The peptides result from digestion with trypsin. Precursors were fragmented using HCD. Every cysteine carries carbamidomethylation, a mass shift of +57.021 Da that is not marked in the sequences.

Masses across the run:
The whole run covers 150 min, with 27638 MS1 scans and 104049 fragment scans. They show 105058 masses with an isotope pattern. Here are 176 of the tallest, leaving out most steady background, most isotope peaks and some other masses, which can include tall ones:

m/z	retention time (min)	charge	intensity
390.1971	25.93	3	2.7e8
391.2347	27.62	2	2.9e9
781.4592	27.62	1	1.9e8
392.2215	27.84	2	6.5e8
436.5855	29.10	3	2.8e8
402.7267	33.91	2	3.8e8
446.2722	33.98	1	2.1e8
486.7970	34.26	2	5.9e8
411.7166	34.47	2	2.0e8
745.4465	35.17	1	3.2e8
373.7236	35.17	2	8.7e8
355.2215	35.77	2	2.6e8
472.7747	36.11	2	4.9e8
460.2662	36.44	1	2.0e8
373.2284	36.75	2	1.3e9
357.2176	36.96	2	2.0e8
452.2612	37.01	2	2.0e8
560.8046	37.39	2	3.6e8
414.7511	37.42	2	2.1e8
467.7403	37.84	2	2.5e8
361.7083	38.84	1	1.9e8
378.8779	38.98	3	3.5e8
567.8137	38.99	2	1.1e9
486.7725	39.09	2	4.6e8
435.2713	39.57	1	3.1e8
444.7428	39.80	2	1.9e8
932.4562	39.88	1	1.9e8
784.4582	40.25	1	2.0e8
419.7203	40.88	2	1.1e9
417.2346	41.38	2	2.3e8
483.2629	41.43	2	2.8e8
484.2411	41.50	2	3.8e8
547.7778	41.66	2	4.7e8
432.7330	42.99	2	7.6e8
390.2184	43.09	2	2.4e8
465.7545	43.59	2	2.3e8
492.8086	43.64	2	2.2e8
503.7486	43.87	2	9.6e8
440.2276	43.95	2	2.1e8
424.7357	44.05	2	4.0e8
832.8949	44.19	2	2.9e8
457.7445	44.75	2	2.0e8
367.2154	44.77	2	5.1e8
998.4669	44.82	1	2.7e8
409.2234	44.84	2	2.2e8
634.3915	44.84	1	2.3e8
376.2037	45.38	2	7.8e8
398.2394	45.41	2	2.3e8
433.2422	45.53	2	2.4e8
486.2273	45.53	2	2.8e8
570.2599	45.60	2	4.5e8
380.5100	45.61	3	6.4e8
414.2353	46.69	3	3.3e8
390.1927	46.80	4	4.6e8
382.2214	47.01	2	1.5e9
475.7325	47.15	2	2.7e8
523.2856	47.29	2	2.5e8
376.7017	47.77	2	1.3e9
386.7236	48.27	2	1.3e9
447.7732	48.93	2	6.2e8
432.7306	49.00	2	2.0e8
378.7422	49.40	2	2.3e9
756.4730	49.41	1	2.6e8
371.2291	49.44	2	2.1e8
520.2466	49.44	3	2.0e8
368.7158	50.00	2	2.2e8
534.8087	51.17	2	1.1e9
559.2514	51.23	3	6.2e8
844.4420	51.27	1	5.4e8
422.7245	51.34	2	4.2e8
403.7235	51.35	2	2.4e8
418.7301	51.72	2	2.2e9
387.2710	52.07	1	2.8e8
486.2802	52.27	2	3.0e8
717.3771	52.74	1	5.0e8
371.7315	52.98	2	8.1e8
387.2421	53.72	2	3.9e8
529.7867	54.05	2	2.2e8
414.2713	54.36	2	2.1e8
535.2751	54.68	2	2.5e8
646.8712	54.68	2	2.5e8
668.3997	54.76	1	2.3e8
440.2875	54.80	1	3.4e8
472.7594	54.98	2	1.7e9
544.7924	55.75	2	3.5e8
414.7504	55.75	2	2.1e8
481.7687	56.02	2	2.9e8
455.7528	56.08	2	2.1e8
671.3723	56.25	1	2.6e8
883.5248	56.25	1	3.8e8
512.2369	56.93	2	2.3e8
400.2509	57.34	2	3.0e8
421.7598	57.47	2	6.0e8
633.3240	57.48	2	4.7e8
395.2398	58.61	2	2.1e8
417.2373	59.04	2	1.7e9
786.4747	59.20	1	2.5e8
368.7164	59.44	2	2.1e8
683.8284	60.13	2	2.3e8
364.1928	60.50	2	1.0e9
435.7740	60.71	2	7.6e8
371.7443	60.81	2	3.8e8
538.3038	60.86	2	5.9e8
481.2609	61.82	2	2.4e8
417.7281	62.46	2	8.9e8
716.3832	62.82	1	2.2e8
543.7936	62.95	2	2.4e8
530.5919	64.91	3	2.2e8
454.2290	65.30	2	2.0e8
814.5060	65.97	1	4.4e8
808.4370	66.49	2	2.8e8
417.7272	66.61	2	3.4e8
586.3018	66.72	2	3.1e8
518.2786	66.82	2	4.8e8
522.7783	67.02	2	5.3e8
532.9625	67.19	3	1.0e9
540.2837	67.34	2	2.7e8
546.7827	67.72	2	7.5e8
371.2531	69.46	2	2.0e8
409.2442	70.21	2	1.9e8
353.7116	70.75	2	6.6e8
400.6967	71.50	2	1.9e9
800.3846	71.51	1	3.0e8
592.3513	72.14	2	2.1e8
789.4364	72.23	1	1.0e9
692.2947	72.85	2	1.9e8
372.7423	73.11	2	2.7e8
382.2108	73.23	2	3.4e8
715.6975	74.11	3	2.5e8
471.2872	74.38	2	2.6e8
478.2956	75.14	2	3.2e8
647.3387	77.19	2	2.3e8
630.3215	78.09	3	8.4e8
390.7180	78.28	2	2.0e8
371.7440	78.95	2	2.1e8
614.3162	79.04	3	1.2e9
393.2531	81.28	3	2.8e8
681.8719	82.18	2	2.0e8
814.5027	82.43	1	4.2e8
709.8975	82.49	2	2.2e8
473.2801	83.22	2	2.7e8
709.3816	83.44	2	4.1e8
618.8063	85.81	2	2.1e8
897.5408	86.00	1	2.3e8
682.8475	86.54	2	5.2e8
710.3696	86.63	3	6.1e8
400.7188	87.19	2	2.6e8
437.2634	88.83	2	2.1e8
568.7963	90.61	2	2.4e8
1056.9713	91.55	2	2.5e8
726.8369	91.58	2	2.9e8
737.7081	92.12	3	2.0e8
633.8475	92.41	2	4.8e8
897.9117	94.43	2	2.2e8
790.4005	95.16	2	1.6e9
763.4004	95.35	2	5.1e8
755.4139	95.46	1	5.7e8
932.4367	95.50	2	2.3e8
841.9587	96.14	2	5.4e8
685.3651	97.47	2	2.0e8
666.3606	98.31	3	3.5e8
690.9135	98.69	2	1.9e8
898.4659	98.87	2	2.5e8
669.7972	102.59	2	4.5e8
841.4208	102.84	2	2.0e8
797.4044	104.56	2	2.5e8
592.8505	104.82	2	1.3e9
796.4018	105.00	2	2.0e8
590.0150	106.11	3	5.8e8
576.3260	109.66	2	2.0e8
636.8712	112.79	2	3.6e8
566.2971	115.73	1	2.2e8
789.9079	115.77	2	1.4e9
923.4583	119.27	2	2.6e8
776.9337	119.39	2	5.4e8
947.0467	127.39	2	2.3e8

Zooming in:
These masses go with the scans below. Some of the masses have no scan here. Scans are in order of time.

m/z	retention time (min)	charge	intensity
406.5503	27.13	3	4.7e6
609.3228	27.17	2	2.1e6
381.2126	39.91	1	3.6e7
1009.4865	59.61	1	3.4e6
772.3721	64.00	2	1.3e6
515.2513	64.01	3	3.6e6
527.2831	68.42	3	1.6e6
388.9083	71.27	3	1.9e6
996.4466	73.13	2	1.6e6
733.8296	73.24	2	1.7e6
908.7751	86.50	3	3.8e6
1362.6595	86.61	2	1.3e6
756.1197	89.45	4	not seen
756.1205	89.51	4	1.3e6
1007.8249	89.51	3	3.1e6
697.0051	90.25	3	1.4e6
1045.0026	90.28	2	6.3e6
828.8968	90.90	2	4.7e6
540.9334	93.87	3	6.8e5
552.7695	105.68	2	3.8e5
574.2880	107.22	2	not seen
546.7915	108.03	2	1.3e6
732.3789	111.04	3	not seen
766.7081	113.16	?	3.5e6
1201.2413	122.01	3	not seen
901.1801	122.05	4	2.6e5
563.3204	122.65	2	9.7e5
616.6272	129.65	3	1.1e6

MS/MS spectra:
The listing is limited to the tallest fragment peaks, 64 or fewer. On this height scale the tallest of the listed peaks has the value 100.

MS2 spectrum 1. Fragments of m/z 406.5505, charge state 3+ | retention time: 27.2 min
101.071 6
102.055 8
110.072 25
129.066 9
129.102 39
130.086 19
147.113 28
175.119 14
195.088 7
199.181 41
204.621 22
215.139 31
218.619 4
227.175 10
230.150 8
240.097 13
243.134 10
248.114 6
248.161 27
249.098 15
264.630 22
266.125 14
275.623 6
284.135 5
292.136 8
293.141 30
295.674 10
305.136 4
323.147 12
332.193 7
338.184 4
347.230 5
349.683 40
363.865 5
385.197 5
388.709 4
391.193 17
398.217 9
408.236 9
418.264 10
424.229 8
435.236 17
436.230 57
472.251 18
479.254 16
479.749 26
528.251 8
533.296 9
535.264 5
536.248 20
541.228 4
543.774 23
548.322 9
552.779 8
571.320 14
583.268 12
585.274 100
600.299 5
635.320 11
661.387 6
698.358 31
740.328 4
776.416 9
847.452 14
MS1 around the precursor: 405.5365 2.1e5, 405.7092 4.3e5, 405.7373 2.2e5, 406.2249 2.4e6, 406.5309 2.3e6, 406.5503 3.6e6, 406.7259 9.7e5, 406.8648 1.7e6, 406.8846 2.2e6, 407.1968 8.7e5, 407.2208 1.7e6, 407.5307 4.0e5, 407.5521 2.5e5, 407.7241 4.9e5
Hits:
1. LEQADKDAVTK | 0.99
Explained peaks:
m/z 101.07: Q immonium
m/z 102.06: E immonium
m/z 129.10: y1-H2O
m/z 130.09: y1-NH3
m/z 147.11: y1
m/z 215.14: a2
m/z 230.15: y2-H2O
m/z 243.13: b2
m/z 248.16: y2
m/z 347.23: y3
m/z 388.71: y7(2+)
m/z 418.26: y4
m/z 424.23: y8(2+)
m/z 479.25: y9-H2O(2+)
m/z 479.75: y9-NH3(2+)
m/z 533.30: y5
m/z 543.77: y10-H2O(2+)
m/z 552.78: y10(2+)
m/z 661.39: y6
m/z 776.42: y7
m/z 847.45: y8

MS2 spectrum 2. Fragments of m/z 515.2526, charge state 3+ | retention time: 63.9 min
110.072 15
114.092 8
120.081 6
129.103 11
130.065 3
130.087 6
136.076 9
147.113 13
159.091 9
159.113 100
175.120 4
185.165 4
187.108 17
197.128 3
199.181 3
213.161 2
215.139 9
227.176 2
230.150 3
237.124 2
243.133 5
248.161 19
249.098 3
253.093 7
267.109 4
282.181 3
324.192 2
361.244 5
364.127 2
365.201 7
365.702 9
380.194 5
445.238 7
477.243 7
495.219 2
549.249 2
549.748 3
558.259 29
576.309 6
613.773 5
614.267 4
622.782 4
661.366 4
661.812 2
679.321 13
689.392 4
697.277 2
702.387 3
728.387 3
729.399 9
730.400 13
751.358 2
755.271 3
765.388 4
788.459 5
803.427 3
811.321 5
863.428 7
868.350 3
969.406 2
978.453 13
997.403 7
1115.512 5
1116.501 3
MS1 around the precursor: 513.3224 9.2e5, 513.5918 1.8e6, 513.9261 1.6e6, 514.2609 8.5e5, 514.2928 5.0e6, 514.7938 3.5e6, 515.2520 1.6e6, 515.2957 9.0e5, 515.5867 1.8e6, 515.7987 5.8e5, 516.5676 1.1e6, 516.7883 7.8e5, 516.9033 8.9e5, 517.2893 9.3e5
Hits:
1. SVIEHDSDNWITK | 0.99
Explained peaks:
m/z 110.07: H immonium
m/z 129.10: y1-H2O
m/z 130.09: y1-NH3
m/z 147.11: y1
m/z 159.09: W immonium
m/z 159.11: a2
m/z 185.17: internal-VI-CO
m/z 187.11: b2
m/z 197.13: internal-IT-H2O
m/z 213.16: internal-VI
m/z 215.14: internal-IT
m/z 230.15: y2-H2O
m/z 243.13: internal-IE
m/z 248.16: y2
m/z 249.10: internal-EH-H2O
m/z 253.09: internal-HD
m/z 267.11: internal-EH
m/z 282.18: b3-H2O
m/z 361.24: y3
m/z 380.19: internal-IEH
m/z 495.22: internal-IEHD
m/z 549.25: y9-H2O(2+)
m/z 549.75: y9-NH3(2+)
m/z 558.26: y9(2+)
m/z 613.77: y10-H2O(2+)
m/z 614.27: y10-NH3(2+)
m/z 622.78: y10(2+)
m/z 661.37: y5
m/z 679.32: y11(2+)
m/z 863.43: y7
m/z 978.45: y8
m/z 1115.51: y9

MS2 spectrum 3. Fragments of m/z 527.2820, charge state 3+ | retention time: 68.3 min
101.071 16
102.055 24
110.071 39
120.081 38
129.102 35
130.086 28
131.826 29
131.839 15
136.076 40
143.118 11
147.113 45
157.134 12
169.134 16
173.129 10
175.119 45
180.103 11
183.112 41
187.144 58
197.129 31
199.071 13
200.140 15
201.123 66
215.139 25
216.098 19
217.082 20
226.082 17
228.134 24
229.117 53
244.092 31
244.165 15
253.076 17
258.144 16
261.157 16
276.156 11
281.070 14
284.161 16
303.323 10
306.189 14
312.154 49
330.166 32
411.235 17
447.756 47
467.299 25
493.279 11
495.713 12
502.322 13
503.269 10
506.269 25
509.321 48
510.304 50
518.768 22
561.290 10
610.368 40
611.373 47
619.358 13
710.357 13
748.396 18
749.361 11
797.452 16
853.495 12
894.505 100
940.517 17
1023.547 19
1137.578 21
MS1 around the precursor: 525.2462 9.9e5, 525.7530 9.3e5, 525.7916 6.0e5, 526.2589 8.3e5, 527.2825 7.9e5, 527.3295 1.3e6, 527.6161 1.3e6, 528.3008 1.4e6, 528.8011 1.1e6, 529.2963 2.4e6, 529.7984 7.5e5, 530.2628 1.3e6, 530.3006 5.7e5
Hits:
1. LDTLNEPSAHLIEK | 0.99
Explained peaks:
m/z 102.06: E immonium
m/z 110.07: H immonium
m/z 129.10: y1-H2O
m/z 130.09: y1-NH3
m/z 147.11: y1
m/z 201.12: a2
m/z 229.12: b2
m/z 258.14: y2-H2O
m/z 276.16: y2
m/z 312.15: b3-H2O
m/z 330.17: b3
m/z 447.76: y8(2+)
m/z 493.28: internal-HLIE
m/z 502.32: y4
m/z 503.27: y9-H2O(2+)
m/z 506.27: internal-PSAHL
m/z 619.36: internal-PSAHLI
m/z 797.45: y7
m/z 894.51: y8
m/z 1023.55: y9

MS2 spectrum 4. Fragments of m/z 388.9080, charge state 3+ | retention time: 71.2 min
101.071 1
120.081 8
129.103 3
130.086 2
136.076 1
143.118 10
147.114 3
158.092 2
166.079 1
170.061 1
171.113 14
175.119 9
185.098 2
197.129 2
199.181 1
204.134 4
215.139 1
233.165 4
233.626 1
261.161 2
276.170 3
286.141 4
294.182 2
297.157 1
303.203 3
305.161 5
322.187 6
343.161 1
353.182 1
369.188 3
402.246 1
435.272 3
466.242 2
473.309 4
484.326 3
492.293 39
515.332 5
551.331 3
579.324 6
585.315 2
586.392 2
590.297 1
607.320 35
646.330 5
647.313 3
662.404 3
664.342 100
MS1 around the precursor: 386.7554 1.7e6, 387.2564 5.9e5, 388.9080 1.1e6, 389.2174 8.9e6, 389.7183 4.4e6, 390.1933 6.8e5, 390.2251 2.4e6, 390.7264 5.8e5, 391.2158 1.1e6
Hits:
1. PRDPLIGIVGK | 0.90
Explained peaks:
m/z 129.10: y1-H2O
m/z 130.09: y1-NH3
m/z 147.11: y1
m/z 185.10: b3(2+)
m/z 204.13: y2
m/z 233.63: b4(2+)
m/z 303.20: y3
m/z 369.19: b3
m/z 466.24: b4
m/z 473.31: y5
m/z 551.33: a5
m/z 579.32: b5
m/z 586.39: y6

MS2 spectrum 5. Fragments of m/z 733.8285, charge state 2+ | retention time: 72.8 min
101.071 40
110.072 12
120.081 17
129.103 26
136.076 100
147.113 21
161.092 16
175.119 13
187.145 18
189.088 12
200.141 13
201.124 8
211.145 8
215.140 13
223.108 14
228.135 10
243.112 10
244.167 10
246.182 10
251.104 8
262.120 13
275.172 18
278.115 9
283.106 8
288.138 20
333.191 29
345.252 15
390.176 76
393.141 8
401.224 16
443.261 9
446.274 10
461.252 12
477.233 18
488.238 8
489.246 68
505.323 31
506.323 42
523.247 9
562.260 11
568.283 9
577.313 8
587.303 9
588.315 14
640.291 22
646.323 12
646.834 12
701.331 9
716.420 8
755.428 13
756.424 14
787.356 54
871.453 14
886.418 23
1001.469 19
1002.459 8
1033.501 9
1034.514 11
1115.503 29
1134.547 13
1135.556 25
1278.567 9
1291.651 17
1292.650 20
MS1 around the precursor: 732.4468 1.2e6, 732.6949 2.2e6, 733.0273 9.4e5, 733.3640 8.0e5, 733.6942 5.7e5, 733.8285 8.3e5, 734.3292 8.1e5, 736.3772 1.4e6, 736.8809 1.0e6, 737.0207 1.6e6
Hits:
1. TSYNDVFYSDGAK | 0.99
Explained peaks:
m/z 120.08: F immonium
m/z 129.10: y1-H2O
m/z 136.08: Y immonium
m/z 147.11: y1
m/z 161.09: a2
m/z 189.09: b2
m/z 200.14: y2-H2O
m/z 201.12: y2-NH3
m/z 275.17: y3
m/z 393.14: internal-YND
m/z 477.23: y5
m/z 640.29: y6
m/z 787.36: y7
m/z 1001.47: y9
m/z 1115.50: y10
m/z 1278.57: y11

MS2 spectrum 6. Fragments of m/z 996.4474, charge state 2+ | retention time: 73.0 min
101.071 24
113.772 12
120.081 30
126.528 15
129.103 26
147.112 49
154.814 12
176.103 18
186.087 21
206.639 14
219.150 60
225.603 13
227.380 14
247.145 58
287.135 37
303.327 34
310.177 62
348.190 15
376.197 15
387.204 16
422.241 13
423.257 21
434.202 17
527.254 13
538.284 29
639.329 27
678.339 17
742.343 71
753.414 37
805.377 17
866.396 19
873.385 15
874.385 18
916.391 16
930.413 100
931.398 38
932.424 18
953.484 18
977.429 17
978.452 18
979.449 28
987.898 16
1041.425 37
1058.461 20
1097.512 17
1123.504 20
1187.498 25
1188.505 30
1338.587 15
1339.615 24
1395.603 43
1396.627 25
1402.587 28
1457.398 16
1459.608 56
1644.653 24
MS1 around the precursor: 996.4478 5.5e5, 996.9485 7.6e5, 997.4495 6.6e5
Hits:
1. VFTGQGSQEQGMGM[Oxidation]DLYK | 0.98
Explained peaks:
m/z 101.07: Q immonium
m/z 120.08: F immonium
m/z 129.10: y1-H2O
m/z 147.11: y1
m/z 186.09: internal-GQ
m/z 219.15: a2
m/z 247.15: b2
m/z 287.14: internal-TGQ
m/z 310.18: y2
m/z 348.19: b3
m/z 387.20: b4-H2O
m/z 423.26: y3
m/z 434.20: internal-FTGQ
m/z 538.28: y4
m/z 678.34: y6-CH4SO
m/z 742.34: y6
m/z 805.38: b8
m/z 873.39: y7
m/z 930.41: y8
m/z 1041.43: y9-NH3
m/z 1058.46: y9
m/z 1123.50: y10-CH4SO
m/z 1187.50: y10
m/z 1188.51: y10 13C
m/z 1338.59: y12-CH4SO
m/z 1402.59: y12
m/z 1459.61: y13

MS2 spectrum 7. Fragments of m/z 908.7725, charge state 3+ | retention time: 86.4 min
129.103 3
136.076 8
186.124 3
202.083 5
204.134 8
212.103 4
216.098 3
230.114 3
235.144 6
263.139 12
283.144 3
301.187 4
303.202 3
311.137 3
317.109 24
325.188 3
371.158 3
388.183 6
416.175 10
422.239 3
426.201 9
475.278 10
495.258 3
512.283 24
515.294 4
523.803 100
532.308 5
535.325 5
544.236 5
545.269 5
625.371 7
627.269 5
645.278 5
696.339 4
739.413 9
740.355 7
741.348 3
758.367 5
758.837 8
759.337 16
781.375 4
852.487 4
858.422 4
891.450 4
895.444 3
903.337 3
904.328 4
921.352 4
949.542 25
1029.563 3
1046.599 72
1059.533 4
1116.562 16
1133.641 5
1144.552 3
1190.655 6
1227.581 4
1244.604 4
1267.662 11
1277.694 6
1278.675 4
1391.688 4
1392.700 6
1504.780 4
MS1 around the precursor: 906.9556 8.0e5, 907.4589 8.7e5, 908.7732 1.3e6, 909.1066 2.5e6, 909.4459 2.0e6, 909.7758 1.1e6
Hits:
1. SNDVQTIGNTSNTDSGSPPLNLPNGPK | 0.98
Explained peaks:
m/z 129.10: y1-H2O
m/z 202.08: b2
m/z 212.10: internal-PN
m/z 216.10: internal-NT
m/z 230.11: internal-QT
m/z 301.19: y3
m/z 317.11: b3
m/z 325.19: internal-PLN
m/z 388.18: a4
m/z 416.18: b4
m/z 422.24: internal-PPLN
m/z 475.28: y9(2+)
m/z 495.26: y5-NH3
m/z 512.28: y5
m/z 515.29: y10-NH3(2+)
m/z 523.80: y10(2+)
m/z 535.33: internal-PPLNL
m/z 544.24: b5
m/z 625.37: y6
m/z 627.27: b6-H2O
m/z 645.28: b6
m/z 739.41: y7
m/z 740.36: b7-H2O
m/z 741.35: b7-NH3
m/z 758.37: b7
m/z 852.49: y8
m/z 949.54: y9
m/z 1029.56: y10-NH3
m/z 1046.60: y10
m/z 1133.64: y11
m/z 1190.66: y12
m/z 1277.69: y13
m/z 1392.70: y14

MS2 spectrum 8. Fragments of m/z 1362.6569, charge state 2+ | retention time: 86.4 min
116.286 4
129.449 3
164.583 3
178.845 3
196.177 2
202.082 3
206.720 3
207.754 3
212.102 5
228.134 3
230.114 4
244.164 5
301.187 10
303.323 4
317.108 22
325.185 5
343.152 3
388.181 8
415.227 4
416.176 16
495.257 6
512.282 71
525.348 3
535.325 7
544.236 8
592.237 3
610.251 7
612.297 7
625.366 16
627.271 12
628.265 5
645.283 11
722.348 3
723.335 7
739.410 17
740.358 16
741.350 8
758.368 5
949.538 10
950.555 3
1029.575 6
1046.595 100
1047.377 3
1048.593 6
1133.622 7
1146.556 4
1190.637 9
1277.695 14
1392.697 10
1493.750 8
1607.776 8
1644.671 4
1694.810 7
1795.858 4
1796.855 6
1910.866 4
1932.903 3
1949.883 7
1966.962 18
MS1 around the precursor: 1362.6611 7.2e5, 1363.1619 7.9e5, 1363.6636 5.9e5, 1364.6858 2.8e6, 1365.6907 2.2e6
The same neutral mass as scan 7, in a different charge state and at about the same time. Shared peaks include scan 7's y6, y7, y9, y10, y11, y12, y13 and y14.
Hits:
1. SNDVQTIGNTSNTDSGSPPLNLPNGPK | 0.99
Explained peaks:
m/z 202.08: b2
m/z 212.10: internal-PN
m/z 228.13: internal-VQ
m/z 230.11: internal-QT
m/z 244.16: y2
m/z 301.19: y3
m/z 317.11: b3
m/z 325.19: internal-PLN
m/z 388.18: a4
m/z 415.23: y4
m/z 416.18: b4
m/z 495.26: y5-NH3
m/z 512.28: y5
m/z 535.33: internal-PPLNL
m/z 544.24: b5
m/z 625.37: y6
m/z 627.27: b6-H2O
m/z 628.27: b6-NH3
m/z 645.28: b6
m/z 739.41: y7
m/z 740.36: b7-H2O
m/z 741.35: b7-NH3
m/z 758.37: b7
m/z 949.54: y9
m/z 1029.58: y10-NH3
m/z 1046.60: y10
m/z 1133.62: y11
m/z 1146.56: y23-NH3(2+)
m/z 1190.64: y12
m/z 1277.70: y13
m/z 1392.70: y14
m/z 1493.75: y15
m/z 1607.78: y16
m/z 1694.81: y17
m/z 1795.86: y18
m/z 1796.86: y18 13C
m/z 1949.88: y20-NH3
m/z 1966.96: y20

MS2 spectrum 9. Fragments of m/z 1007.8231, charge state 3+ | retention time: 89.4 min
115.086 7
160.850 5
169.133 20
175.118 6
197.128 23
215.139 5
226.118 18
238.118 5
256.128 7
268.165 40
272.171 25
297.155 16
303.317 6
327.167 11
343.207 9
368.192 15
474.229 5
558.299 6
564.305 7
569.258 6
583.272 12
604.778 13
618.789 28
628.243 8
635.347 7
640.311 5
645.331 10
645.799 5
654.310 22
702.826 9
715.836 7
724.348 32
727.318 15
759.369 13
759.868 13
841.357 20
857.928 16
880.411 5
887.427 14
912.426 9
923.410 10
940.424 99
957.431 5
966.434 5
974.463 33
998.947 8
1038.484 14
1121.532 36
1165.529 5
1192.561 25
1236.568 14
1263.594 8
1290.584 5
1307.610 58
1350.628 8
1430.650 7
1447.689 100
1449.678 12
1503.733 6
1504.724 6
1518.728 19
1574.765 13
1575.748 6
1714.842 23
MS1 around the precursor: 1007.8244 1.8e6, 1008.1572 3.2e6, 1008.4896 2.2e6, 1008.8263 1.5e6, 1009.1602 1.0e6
Hits:
1. DNFGGHVNVPQAAPVAPSAAFSQNSTNAPR | 0.99
Explained peaks:
m/z 169.13: internal-VP-CO
m/z 175.12: y1
m/z 197.13: internal-VP
m/z 226.12: internal-PQ
m/z 238.12: internal-APS-H2O
m/z 256.13: internal-APS
m/z 268.17: internal-APV
m/z 272.17: y2
m/z 297.16: internal-PQA
m/z 327.17: internal-APSA
m/z 343.21: y3
m/z 368.19: internal-PQAA
m/z 558.30: y5
m/z 583.27: b11(2+)
m/z 618.79: b12(2+)
m/z 628.24: b6
m/z 645.33: y6
m/z 645.80: b13-NH3(2+)
m/z 654.31: b13(2+)
m/z 702.83: b14(2+)
m/z 715.84: y14-NH3(2+)
m/z 724.35: y14(2+)
m/z 727.32: b7
m/z 759.37: y7
m/z 759.87: y15(2+)
m/z 841.36: b8
m/z 857.93: y17(2+)
m/z 887.43: y8
m/z 912.43: a9
m/z 940.42: b9
m/z 957.43: y9-NH3
m/z 974.46: y9
m/z 1121.53: y10
m/z 1165.53: b11
m/z 1192.56: y11
m/z 1236.57: b12
m/z 1263.59: y12
m/z 1290.58: b13-NH3
m/z 1307.61: b13
m/z 1350.63: y13
m/z 1430.65: y14-NH3
m/z 1447.69: y14
m/z 1503.73: b15
m/z 1504.72: b15 13C
m/z 1518.73: y15
m/z 1574.77: b16
m/z 1714.84: y17

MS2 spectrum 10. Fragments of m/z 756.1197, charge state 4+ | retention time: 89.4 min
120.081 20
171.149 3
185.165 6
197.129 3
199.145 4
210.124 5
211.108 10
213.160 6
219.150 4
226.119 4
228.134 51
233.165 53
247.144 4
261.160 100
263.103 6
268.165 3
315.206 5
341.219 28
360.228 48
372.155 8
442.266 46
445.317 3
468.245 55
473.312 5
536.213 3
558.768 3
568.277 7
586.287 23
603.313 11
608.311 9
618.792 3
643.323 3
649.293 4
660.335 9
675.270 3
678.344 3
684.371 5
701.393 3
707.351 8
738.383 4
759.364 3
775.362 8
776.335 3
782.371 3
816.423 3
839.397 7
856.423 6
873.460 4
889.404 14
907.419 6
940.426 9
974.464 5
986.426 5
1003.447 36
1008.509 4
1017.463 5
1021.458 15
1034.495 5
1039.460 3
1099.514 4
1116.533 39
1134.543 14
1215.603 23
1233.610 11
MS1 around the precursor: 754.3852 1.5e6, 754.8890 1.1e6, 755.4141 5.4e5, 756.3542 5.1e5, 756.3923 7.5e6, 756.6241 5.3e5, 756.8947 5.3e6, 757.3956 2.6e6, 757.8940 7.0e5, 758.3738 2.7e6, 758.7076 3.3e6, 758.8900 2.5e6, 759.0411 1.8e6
Same neutral mass as scan 9, in a different charge state and at about the same time. The peaks in common include scan 9's b9, b12(2+), y7 and y9.
Hits:
1. DNFGGHVNVPQAAPVAPSAAFSQNSTNAPR | 0.60
Explained peaks:
m/z 120.08: F immonium
m/z 618.79: b12(2+)
m/z 759.36: y7
m/z 940.43: b9
m/z 974.46: y9

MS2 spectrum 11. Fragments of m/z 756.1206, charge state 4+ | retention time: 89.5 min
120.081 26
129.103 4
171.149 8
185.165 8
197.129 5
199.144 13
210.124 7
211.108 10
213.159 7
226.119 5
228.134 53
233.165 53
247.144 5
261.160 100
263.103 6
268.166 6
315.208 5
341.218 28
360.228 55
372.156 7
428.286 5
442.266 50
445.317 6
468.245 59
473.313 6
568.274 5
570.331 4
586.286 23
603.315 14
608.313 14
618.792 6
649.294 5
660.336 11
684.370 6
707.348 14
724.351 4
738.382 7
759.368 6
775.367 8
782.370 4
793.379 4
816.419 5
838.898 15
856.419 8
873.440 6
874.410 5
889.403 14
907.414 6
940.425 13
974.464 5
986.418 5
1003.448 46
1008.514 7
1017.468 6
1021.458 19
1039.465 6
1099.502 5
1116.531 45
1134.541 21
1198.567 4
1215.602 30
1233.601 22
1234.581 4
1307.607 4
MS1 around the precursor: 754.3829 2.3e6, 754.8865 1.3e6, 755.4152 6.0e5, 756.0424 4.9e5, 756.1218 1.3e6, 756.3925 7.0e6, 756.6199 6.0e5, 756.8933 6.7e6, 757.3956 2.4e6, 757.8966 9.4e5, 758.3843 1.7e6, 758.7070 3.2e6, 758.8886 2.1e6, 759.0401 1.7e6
Same neutral mass as scan 9, in a different charge state and at about the same time. Shared peaks include that scan's b9, b12(2+), b13, y7, y9 and y14(2+).
Hits:
1. DNFGGHVNVPQAAPVAPSAAFSQNSTNAPR | 0.60
Explained peaks:
m/z 120.08: F immonium
m/z 618.79: b12(2+)
m/z 724.35: y14(2+)
m/z 759.37: y7
m/z 940.43: b9
m/z 974.46: y9
m/z 1307.61: b13

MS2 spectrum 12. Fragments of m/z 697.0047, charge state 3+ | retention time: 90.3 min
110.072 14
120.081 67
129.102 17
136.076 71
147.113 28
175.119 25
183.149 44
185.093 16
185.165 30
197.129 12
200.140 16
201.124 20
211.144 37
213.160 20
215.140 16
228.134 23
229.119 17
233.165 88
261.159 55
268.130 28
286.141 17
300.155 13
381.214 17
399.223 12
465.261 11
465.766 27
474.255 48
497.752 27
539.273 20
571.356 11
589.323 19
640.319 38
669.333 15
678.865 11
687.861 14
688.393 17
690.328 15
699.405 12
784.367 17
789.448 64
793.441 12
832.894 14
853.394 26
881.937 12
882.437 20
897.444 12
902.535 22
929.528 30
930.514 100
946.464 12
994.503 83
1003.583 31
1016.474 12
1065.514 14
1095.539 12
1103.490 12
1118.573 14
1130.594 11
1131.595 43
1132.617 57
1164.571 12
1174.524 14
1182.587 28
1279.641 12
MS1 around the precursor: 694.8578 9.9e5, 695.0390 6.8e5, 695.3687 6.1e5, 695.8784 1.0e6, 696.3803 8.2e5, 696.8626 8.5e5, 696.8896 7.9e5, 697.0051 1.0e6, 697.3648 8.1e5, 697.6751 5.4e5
Hits:
1. INDTTGTLVASYYTDPETK | 0.90
Explained peaks:
m/z 129.10: y1-H2O
m/z 136.08: Y immonium
m/z 147.11: y1
m/z 200.14: a2
m/z 228.13: b2
m/z 229.12: y4-NH3(2+)
m/z 286.14: y5-H2O(2+)
m/z 474.26: y4
m/z 690.33: y6
m/z 853.39: y7
m/z 1103.49: y9
m/z 1174.52: y10

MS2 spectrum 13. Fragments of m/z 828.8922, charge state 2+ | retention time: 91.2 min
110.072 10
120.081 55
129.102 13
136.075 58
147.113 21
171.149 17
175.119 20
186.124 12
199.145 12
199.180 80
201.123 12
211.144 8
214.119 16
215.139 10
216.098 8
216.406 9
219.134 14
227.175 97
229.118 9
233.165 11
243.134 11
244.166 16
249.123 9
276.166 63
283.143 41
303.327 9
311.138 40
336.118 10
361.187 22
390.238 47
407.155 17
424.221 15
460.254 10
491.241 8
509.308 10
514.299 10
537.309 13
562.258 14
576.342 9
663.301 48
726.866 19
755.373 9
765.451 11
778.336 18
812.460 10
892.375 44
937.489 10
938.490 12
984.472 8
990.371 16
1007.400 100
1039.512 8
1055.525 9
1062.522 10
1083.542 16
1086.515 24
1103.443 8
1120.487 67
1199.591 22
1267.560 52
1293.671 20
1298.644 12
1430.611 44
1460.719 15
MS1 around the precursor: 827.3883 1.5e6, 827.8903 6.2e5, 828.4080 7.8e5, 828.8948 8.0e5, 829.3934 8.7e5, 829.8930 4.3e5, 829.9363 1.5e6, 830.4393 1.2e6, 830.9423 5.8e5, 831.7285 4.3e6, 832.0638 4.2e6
Hits:
1. IIYFIDNDTGNDTR | 0.99
Explained peaks:
m/z 120.08: F immonium
m/z 136.08: Y immonium
m/z 175.12: y1
m/z 199.18: a2
m/z 201.12: internal-ID-CO
m/z 227.18: b2
m/z 229.12: internal-ID
m/z 276.17: y2
m/z 283.14: internal-YF-CO
m/z 311.14: internal-YF
m/z 390.24: b3
m/z 424.22: internal-IYF
m/z 509.31: a4
m/z 537.31: b4
m/z 562.26: y5
m/z 663.30: y6
m/z 778.34: y7
m/z 892.38: y8
m/z 990.37: y9-NH3
m/z 1007.40: y9
m/z 1120.49: y10
m/z 1267.56: y11
m/z 1430.61: y12

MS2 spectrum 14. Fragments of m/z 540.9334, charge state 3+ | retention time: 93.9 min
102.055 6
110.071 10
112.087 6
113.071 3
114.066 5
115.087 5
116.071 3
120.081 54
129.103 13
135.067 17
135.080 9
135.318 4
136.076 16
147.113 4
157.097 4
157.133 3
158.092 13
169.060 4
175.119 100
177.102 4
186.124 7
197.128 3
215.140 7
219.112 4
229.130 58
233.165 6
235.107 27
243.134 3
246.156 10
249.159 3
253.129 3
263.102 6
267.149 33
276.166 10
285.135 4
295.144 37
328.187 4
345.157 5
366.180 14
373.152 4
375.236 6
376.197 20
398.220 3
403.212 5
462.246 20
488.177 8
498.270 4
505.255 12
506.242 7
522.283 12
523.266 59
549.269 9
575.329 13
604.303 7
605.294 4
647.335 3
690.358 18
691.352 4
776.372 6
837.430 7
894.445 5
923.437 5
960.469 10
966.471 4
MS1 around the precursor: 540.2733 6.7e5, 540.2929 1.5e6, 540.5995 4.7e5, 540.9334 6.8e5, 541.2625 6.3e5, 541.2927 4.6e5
Hits:
1. DFIFHGGLENDSLR with an M+1 precursor | 0.70
Explained peaks:
m/z 102.06: E immonium
m/z 110.07: H immonium
m/z 112.09: R-NH3 immonium
m/z 120.08: F immonium
m/z 158.09: y1-NH3
m/z 175.12: y1
m/z 235.11: a2
m/z 263.10: b2
m/z 375.24: y3
m/z 398.22: internal-IFH
m/z 549.27: y10(2+)
m/z 604.30: y5
m/z 960.47: y9

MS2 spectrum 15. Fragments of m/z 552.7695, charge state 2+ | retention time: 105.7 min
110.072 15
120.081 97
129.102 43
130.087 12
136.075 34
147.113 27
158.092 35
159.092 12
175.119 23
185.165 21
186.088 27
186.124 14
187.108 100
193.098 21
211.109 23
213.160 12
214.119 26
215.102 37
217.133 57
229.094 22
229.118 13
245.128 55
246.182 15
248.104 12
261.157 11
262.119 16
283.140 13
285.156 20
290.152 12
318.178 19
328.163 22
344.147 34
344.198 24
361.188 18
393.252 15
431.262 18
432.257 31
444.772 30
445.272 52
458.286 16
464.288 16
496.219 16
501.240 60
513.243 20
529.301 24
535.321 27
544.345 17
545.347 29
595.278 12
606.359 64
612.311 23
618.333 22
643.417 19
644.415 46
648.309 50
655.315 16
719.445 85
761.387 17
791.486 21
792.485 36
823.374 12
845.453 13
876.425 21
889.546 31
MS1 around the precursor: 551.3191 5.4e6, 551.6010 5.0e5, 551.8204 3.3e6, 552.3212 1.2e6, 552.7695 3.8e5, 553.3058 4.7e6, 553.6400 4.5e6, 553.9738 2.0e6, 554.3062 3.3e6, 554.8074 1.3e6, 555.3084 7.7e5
Hits:
1. [Acetyl]-SVDLFPNDR | 0.99
Explained peaks:
m/z 120.08: F immonium
m/z 158.09: y1-NH3
m/z 175.12: y1
m/z 211.11: b2-H2O
m/z 229.12: b2
m/z 290.15: y2
m/z 344.15: b3
m/z 501.24: y4
m/z 648.31: y5
m/z 761.39: y6
m/z 876.43: y7

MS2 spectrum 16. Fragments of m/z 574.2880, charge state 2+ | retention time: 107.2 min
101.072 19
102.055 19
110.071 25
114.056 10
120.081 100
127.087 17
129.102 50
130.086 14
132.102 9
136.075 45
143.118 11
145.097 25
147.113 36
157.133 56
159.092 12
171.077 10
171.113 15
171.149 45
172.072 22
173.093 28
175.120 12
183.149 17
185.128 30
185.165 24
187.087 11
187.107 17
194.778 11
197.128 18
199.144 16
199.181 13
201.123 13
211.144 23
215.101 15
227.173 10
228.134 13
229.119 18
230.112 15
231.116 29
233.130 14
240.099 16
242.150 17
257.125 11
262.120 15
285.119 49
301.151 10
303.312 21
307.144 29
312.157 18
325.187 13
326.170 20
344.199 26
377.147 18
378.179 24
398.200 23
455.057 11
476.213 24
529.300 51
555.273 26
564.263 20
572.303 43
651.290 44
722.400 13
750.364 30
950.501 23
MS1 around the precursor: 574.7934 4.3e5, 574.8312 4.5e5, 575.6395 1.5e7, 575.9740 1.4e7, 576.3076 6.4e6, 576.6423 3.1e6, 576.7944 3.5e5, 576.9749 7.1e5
Hits:
1. [Acetyl]-AGNLVSWACK | 0.90
Explained peaks:
m/z 114.06: b1
m/z 129.10: y1-H2O
m/z 130.09: y1-NH3
m/z 147.11: y1
m/z 159.09: W immonium
m/z 171.08: b2
m/z 257.13: a3
m/z 285.12: b3
m/z 307.14: y2
m/z 378.18: y3
m/z 398.20: b4
m/z 564.26: y4
m/z 651.29: y5
m/z 750.36: y6

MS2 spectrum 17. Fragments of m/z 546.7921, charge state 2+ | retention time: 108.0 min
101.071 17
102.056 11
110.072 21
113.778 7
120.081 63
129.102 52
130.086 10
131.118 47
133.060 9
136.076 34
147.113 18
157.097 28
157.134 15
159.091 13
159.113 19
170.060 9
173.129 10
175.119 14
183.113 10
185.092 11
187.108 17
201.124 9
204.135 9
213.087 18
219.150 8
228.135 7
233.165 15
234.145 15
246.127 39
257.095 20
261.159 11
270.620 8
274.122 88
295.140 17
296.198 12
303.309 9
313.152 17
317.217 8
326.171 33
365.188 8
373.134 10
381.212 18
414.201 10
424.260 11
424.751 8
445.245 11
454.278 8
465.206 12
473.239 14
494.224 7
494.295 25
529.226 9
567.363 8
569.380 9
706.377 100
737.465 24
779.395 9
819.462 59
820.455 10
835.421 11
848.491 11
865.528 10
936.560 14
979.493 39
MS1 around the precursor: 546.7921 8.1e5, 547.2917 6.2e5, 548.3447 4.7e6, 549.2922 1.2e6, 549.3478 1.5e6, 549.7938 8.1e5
Hits:
1. ICLPDLFSK | 0.99
Explained peaks:
m/z 120.08: F immonium
m/z 129.10: y1-H2O
m/z 130.09: y1-NH3
m/z 147.11: y1
m/z 234.15: y2
m/z 246.13: a2
m/z 274.12: b2
m/z 326.17: internal-LPD
m/z 381.21: y3
m/z 473.24: internal-PDLF
m/z 494.30: y4
m/z 706.38: y6
m/z 819.46: y7
m/z 979.49: y8

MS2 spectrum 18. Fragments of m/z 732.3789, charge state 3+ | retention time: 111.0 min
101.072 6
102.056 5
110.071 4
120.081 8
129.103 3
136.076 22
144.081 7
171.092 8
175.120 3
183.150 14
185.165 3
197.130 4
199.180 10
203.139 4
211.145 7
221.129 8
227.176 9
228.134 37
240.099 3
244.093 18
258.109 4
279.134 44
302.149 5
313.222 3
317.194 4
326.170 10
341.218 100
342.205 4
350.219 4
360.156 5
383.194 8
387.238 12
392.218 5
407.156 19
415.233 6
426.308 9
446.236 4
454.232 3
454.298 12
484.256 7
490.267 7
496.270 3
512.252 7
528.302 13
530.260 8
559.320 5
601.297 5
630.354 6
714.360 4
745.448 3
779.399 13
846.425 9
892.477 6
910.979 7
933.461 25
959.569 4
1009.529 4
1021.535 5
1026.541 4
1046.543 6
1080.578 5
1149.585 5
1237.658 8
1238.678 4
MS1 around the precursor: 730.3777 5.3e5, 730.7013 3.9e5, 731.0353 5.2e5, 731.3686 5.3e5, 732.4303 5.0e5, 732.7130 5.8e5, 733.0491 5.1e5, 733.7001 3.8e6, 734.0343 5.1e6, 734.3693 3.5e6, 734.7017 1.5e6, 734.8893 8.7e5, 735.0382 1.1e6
Hits:
1. VHLVSNELEQLSSEALEAAR | 0.99
Explained peaks:
m/z 101.07: Q immonium
m/z 102.06: E immonium
m/z 110.07: H immonium
m/z 175.12: y1
m/z 317.19: y3
m/z 350.22: b3
m/z 446.24: y4
m/z 559.32: y5
m/z 630.35: y6
m/z 779.40: b7
m/z 846.43: y8
m/z 892.48: b8
m/z 933.46: y9
m/z 1021.54: b9
m/z 1046.54: y10
m/z 1149.59: b10

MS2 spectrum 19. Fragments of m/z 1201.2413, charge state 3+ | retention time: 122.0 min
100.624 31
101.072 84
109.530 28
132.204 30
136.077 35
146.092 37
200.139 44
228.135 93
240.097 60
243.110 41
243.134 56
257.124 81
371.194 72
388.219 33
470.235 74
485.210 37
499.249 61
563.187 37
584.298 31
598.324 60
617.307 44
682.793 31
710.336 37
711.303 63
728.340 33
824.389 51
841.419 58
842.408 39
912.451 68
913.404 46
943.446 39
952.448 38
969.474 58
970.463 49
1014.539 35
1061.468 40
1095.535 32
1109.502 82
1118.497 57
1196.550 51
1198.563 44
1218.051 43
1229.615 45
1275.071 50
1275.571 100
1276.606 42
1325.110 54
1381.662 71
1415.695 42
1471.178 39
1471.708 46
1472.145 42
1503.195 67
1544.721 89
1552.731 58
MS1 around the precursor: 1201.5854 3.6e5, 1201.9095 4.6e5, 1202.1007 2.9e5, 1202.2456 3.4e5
Hits:
1. LEQQVNELVNSINSEYGNLNFSPVQHYYM[Oxidation]R | 0.90
Explained peaks:
m/z 101.07: Q immonium
m/z 136.08: Y immonium
m/z 243.11: y3(2+)
m/z 243.13: b2
m/z 371.19: b3
m/z 470.24: internal-QQVN
m/z 485.21: y3
m/z 499.25: b4
m/z 598.32: b5
m/z 824.39: b7-NH3
m/z 841.42: b7
m/z 913.40: y6
m/z 1109.50: y8
m/z 1196.55: y9
m/z 1218.05: y20(2+)
m/z 1275.07: y21(2+)
m/z 1275.57: y21(2+) 13C
m/z 1552.73: y12-H2O

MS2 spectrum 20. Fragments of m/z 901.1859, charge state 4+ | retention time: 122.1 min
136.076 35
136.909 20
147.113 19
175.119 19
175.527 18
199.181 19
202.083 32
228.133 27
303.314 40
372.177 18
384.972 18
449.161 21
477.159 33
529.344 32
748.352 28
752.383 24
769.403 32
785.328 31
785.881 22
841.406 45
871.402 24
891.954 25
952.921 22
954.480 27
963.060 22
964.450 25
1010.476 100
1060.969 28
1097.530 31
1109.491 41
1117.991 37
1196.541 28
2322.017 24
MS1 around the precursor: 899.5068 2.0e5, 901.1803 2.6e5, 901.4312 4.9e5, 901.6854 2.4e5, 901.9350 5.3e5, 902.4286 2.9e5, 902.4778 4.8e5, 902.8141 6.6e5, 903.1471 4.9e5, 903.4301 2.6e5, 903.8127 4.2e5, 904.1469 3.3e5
Hits:
1. LEQQVNELVNSINSEYGNLNFSPVQHYYM[Oxidation]R | 0.90
Explained peaks:
m/z 136.08: Y immonium
m/z 175.12: y1
m/z 785.33: y5
m/z 841.41: b7
m/z 871.40: y14(2+)
m/z 954.48: b8
m/z 1060.97: y17(2+)
m/z 1117.99: y18(2+)
m/z 1196.54: y9

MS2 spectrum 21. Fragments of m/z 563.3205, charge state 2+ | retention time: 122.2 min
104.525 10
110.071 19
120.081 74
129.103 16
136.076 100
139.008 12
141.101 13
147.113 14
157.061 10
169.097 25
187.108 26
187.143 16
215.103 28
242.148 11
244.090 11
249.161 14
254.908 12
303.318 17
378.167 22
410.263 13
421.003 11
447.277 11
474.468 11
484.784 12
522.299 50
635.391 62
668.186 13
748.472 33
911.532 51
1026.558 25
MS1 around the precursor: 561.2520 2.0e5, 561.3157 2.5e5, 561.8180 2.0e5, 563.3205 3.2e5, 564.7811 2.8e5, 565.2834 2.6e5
Hits:
1. VDYLLSFLR | 0.99
Explained peaks:
m/z 120.08: F immonium
m/z 136.08: Y immonium
m/z 187.11: a2
m/z 215.10: b2
m/z 378.17: b3
m/z 522.30: y4
m/z 635.39: y5
m/z 748.47: y6
m/z 911.53: y7
m/z 1026.56: y8

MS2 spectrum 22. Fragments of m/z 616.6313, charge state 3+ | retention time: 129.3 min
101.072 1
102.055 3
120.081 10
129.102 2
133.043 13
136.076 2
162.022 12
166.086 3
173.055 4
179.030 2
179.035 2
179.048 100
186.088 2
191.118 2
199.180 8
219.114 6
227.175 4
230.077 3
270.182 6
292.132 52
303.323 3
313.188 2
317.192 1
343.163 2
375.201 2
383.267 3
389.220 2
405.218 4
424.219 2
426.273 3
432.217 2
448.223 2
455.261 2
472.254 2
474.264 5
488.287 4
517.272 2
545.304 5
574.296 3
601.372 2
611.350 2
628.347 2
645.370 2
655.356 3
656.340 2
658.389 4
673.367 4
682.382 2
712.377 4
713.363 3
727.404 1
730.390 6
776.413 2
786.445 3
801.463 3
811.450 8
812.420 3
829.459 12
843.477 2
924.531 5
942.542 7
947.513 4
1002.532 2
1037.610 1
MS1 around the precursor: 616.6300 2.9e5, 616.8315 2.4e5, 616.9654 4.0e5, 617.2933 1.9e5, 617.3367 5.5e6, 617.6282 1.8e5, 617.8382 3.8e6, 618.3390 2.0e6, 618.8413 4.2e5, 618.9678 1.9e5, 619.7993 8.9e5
Hits:
1. [Acetyl]-MNTEGASLSEQLLDAAR | 0.90
Explained peaks:
m/z 101.07: Q immonium
m/z 102.06: E immonium
m/z 317.19: y3
m/z 432.22: y4
m/z 545.30: y5
m/z 658.39: y6
m/z 786.45: y7
m/z 1002.53: y9

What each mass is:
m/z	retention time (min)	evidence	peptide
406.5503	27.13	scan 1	LEQADKDAVTK
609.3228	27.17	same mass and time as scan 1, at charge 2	LEQADKDAVTK
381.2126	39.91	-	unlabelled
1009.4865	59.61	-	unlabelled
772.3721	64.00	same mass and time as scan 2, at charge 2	SVIEHDSDNWITK
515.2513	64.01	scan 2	SVIEHDSDNWITK
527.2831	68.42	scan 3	LDTLNEPSAHLIEK
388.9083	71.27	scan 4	PRDPLIGIVGK
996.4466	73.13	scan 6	VFTGQGSQEQGMGM[Oxidation]DLYK
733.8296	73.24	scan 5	TSYNDVFYSDGAK
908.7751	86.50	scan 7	SNDVQTIGNTSNTDSGSPPLNLPNGPK
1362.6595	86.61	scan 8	SNDVQTIGNTSNTDSGSPPLNLPNGPK
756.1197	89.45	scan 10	DNFGGHVNVPQAAPVAPSAAFSQNSTNAPR (uncertain)
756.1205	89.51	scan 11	DNFGGHVNVPQAAPVAPSAAFSQNSTNAPR (uncertain)
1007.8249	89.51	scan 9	DNFGGHVNVPQAAPVAPSAAFSQNSTNAPR
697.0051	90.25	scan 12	INDTTGTLVASYYTDPETK
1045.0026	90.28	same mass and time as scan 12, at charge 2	INDTTGTLVASYYTDPETK
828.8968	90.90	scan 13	IIYFIDNDTGNDTR
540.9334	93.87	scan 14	DFIFHGGLENDSLR with an M+1 precursor (uncertain)
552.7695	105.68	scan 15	[Acetyl]-SVDLFPNDR
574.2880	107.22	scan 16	[Acetyl]-AGNLVSWACK
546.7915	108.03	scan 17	ICLPDLFSK
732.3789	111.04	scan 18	VHLVSNELEQLSSEALEAAR
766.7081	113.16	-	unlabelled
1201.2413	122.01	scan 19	LEQQVNELVNSINSEYGNLNFSPVQHYYM[Oxidation]R
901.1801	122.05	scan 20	LEQQVNELVNSINSEYGNLNFSPVQHYYM[Oxidation]R
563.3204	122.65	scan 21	VDYLLSFLR
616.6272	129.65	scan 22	[Acetyl]-MNTEGASLSEQLLDAAR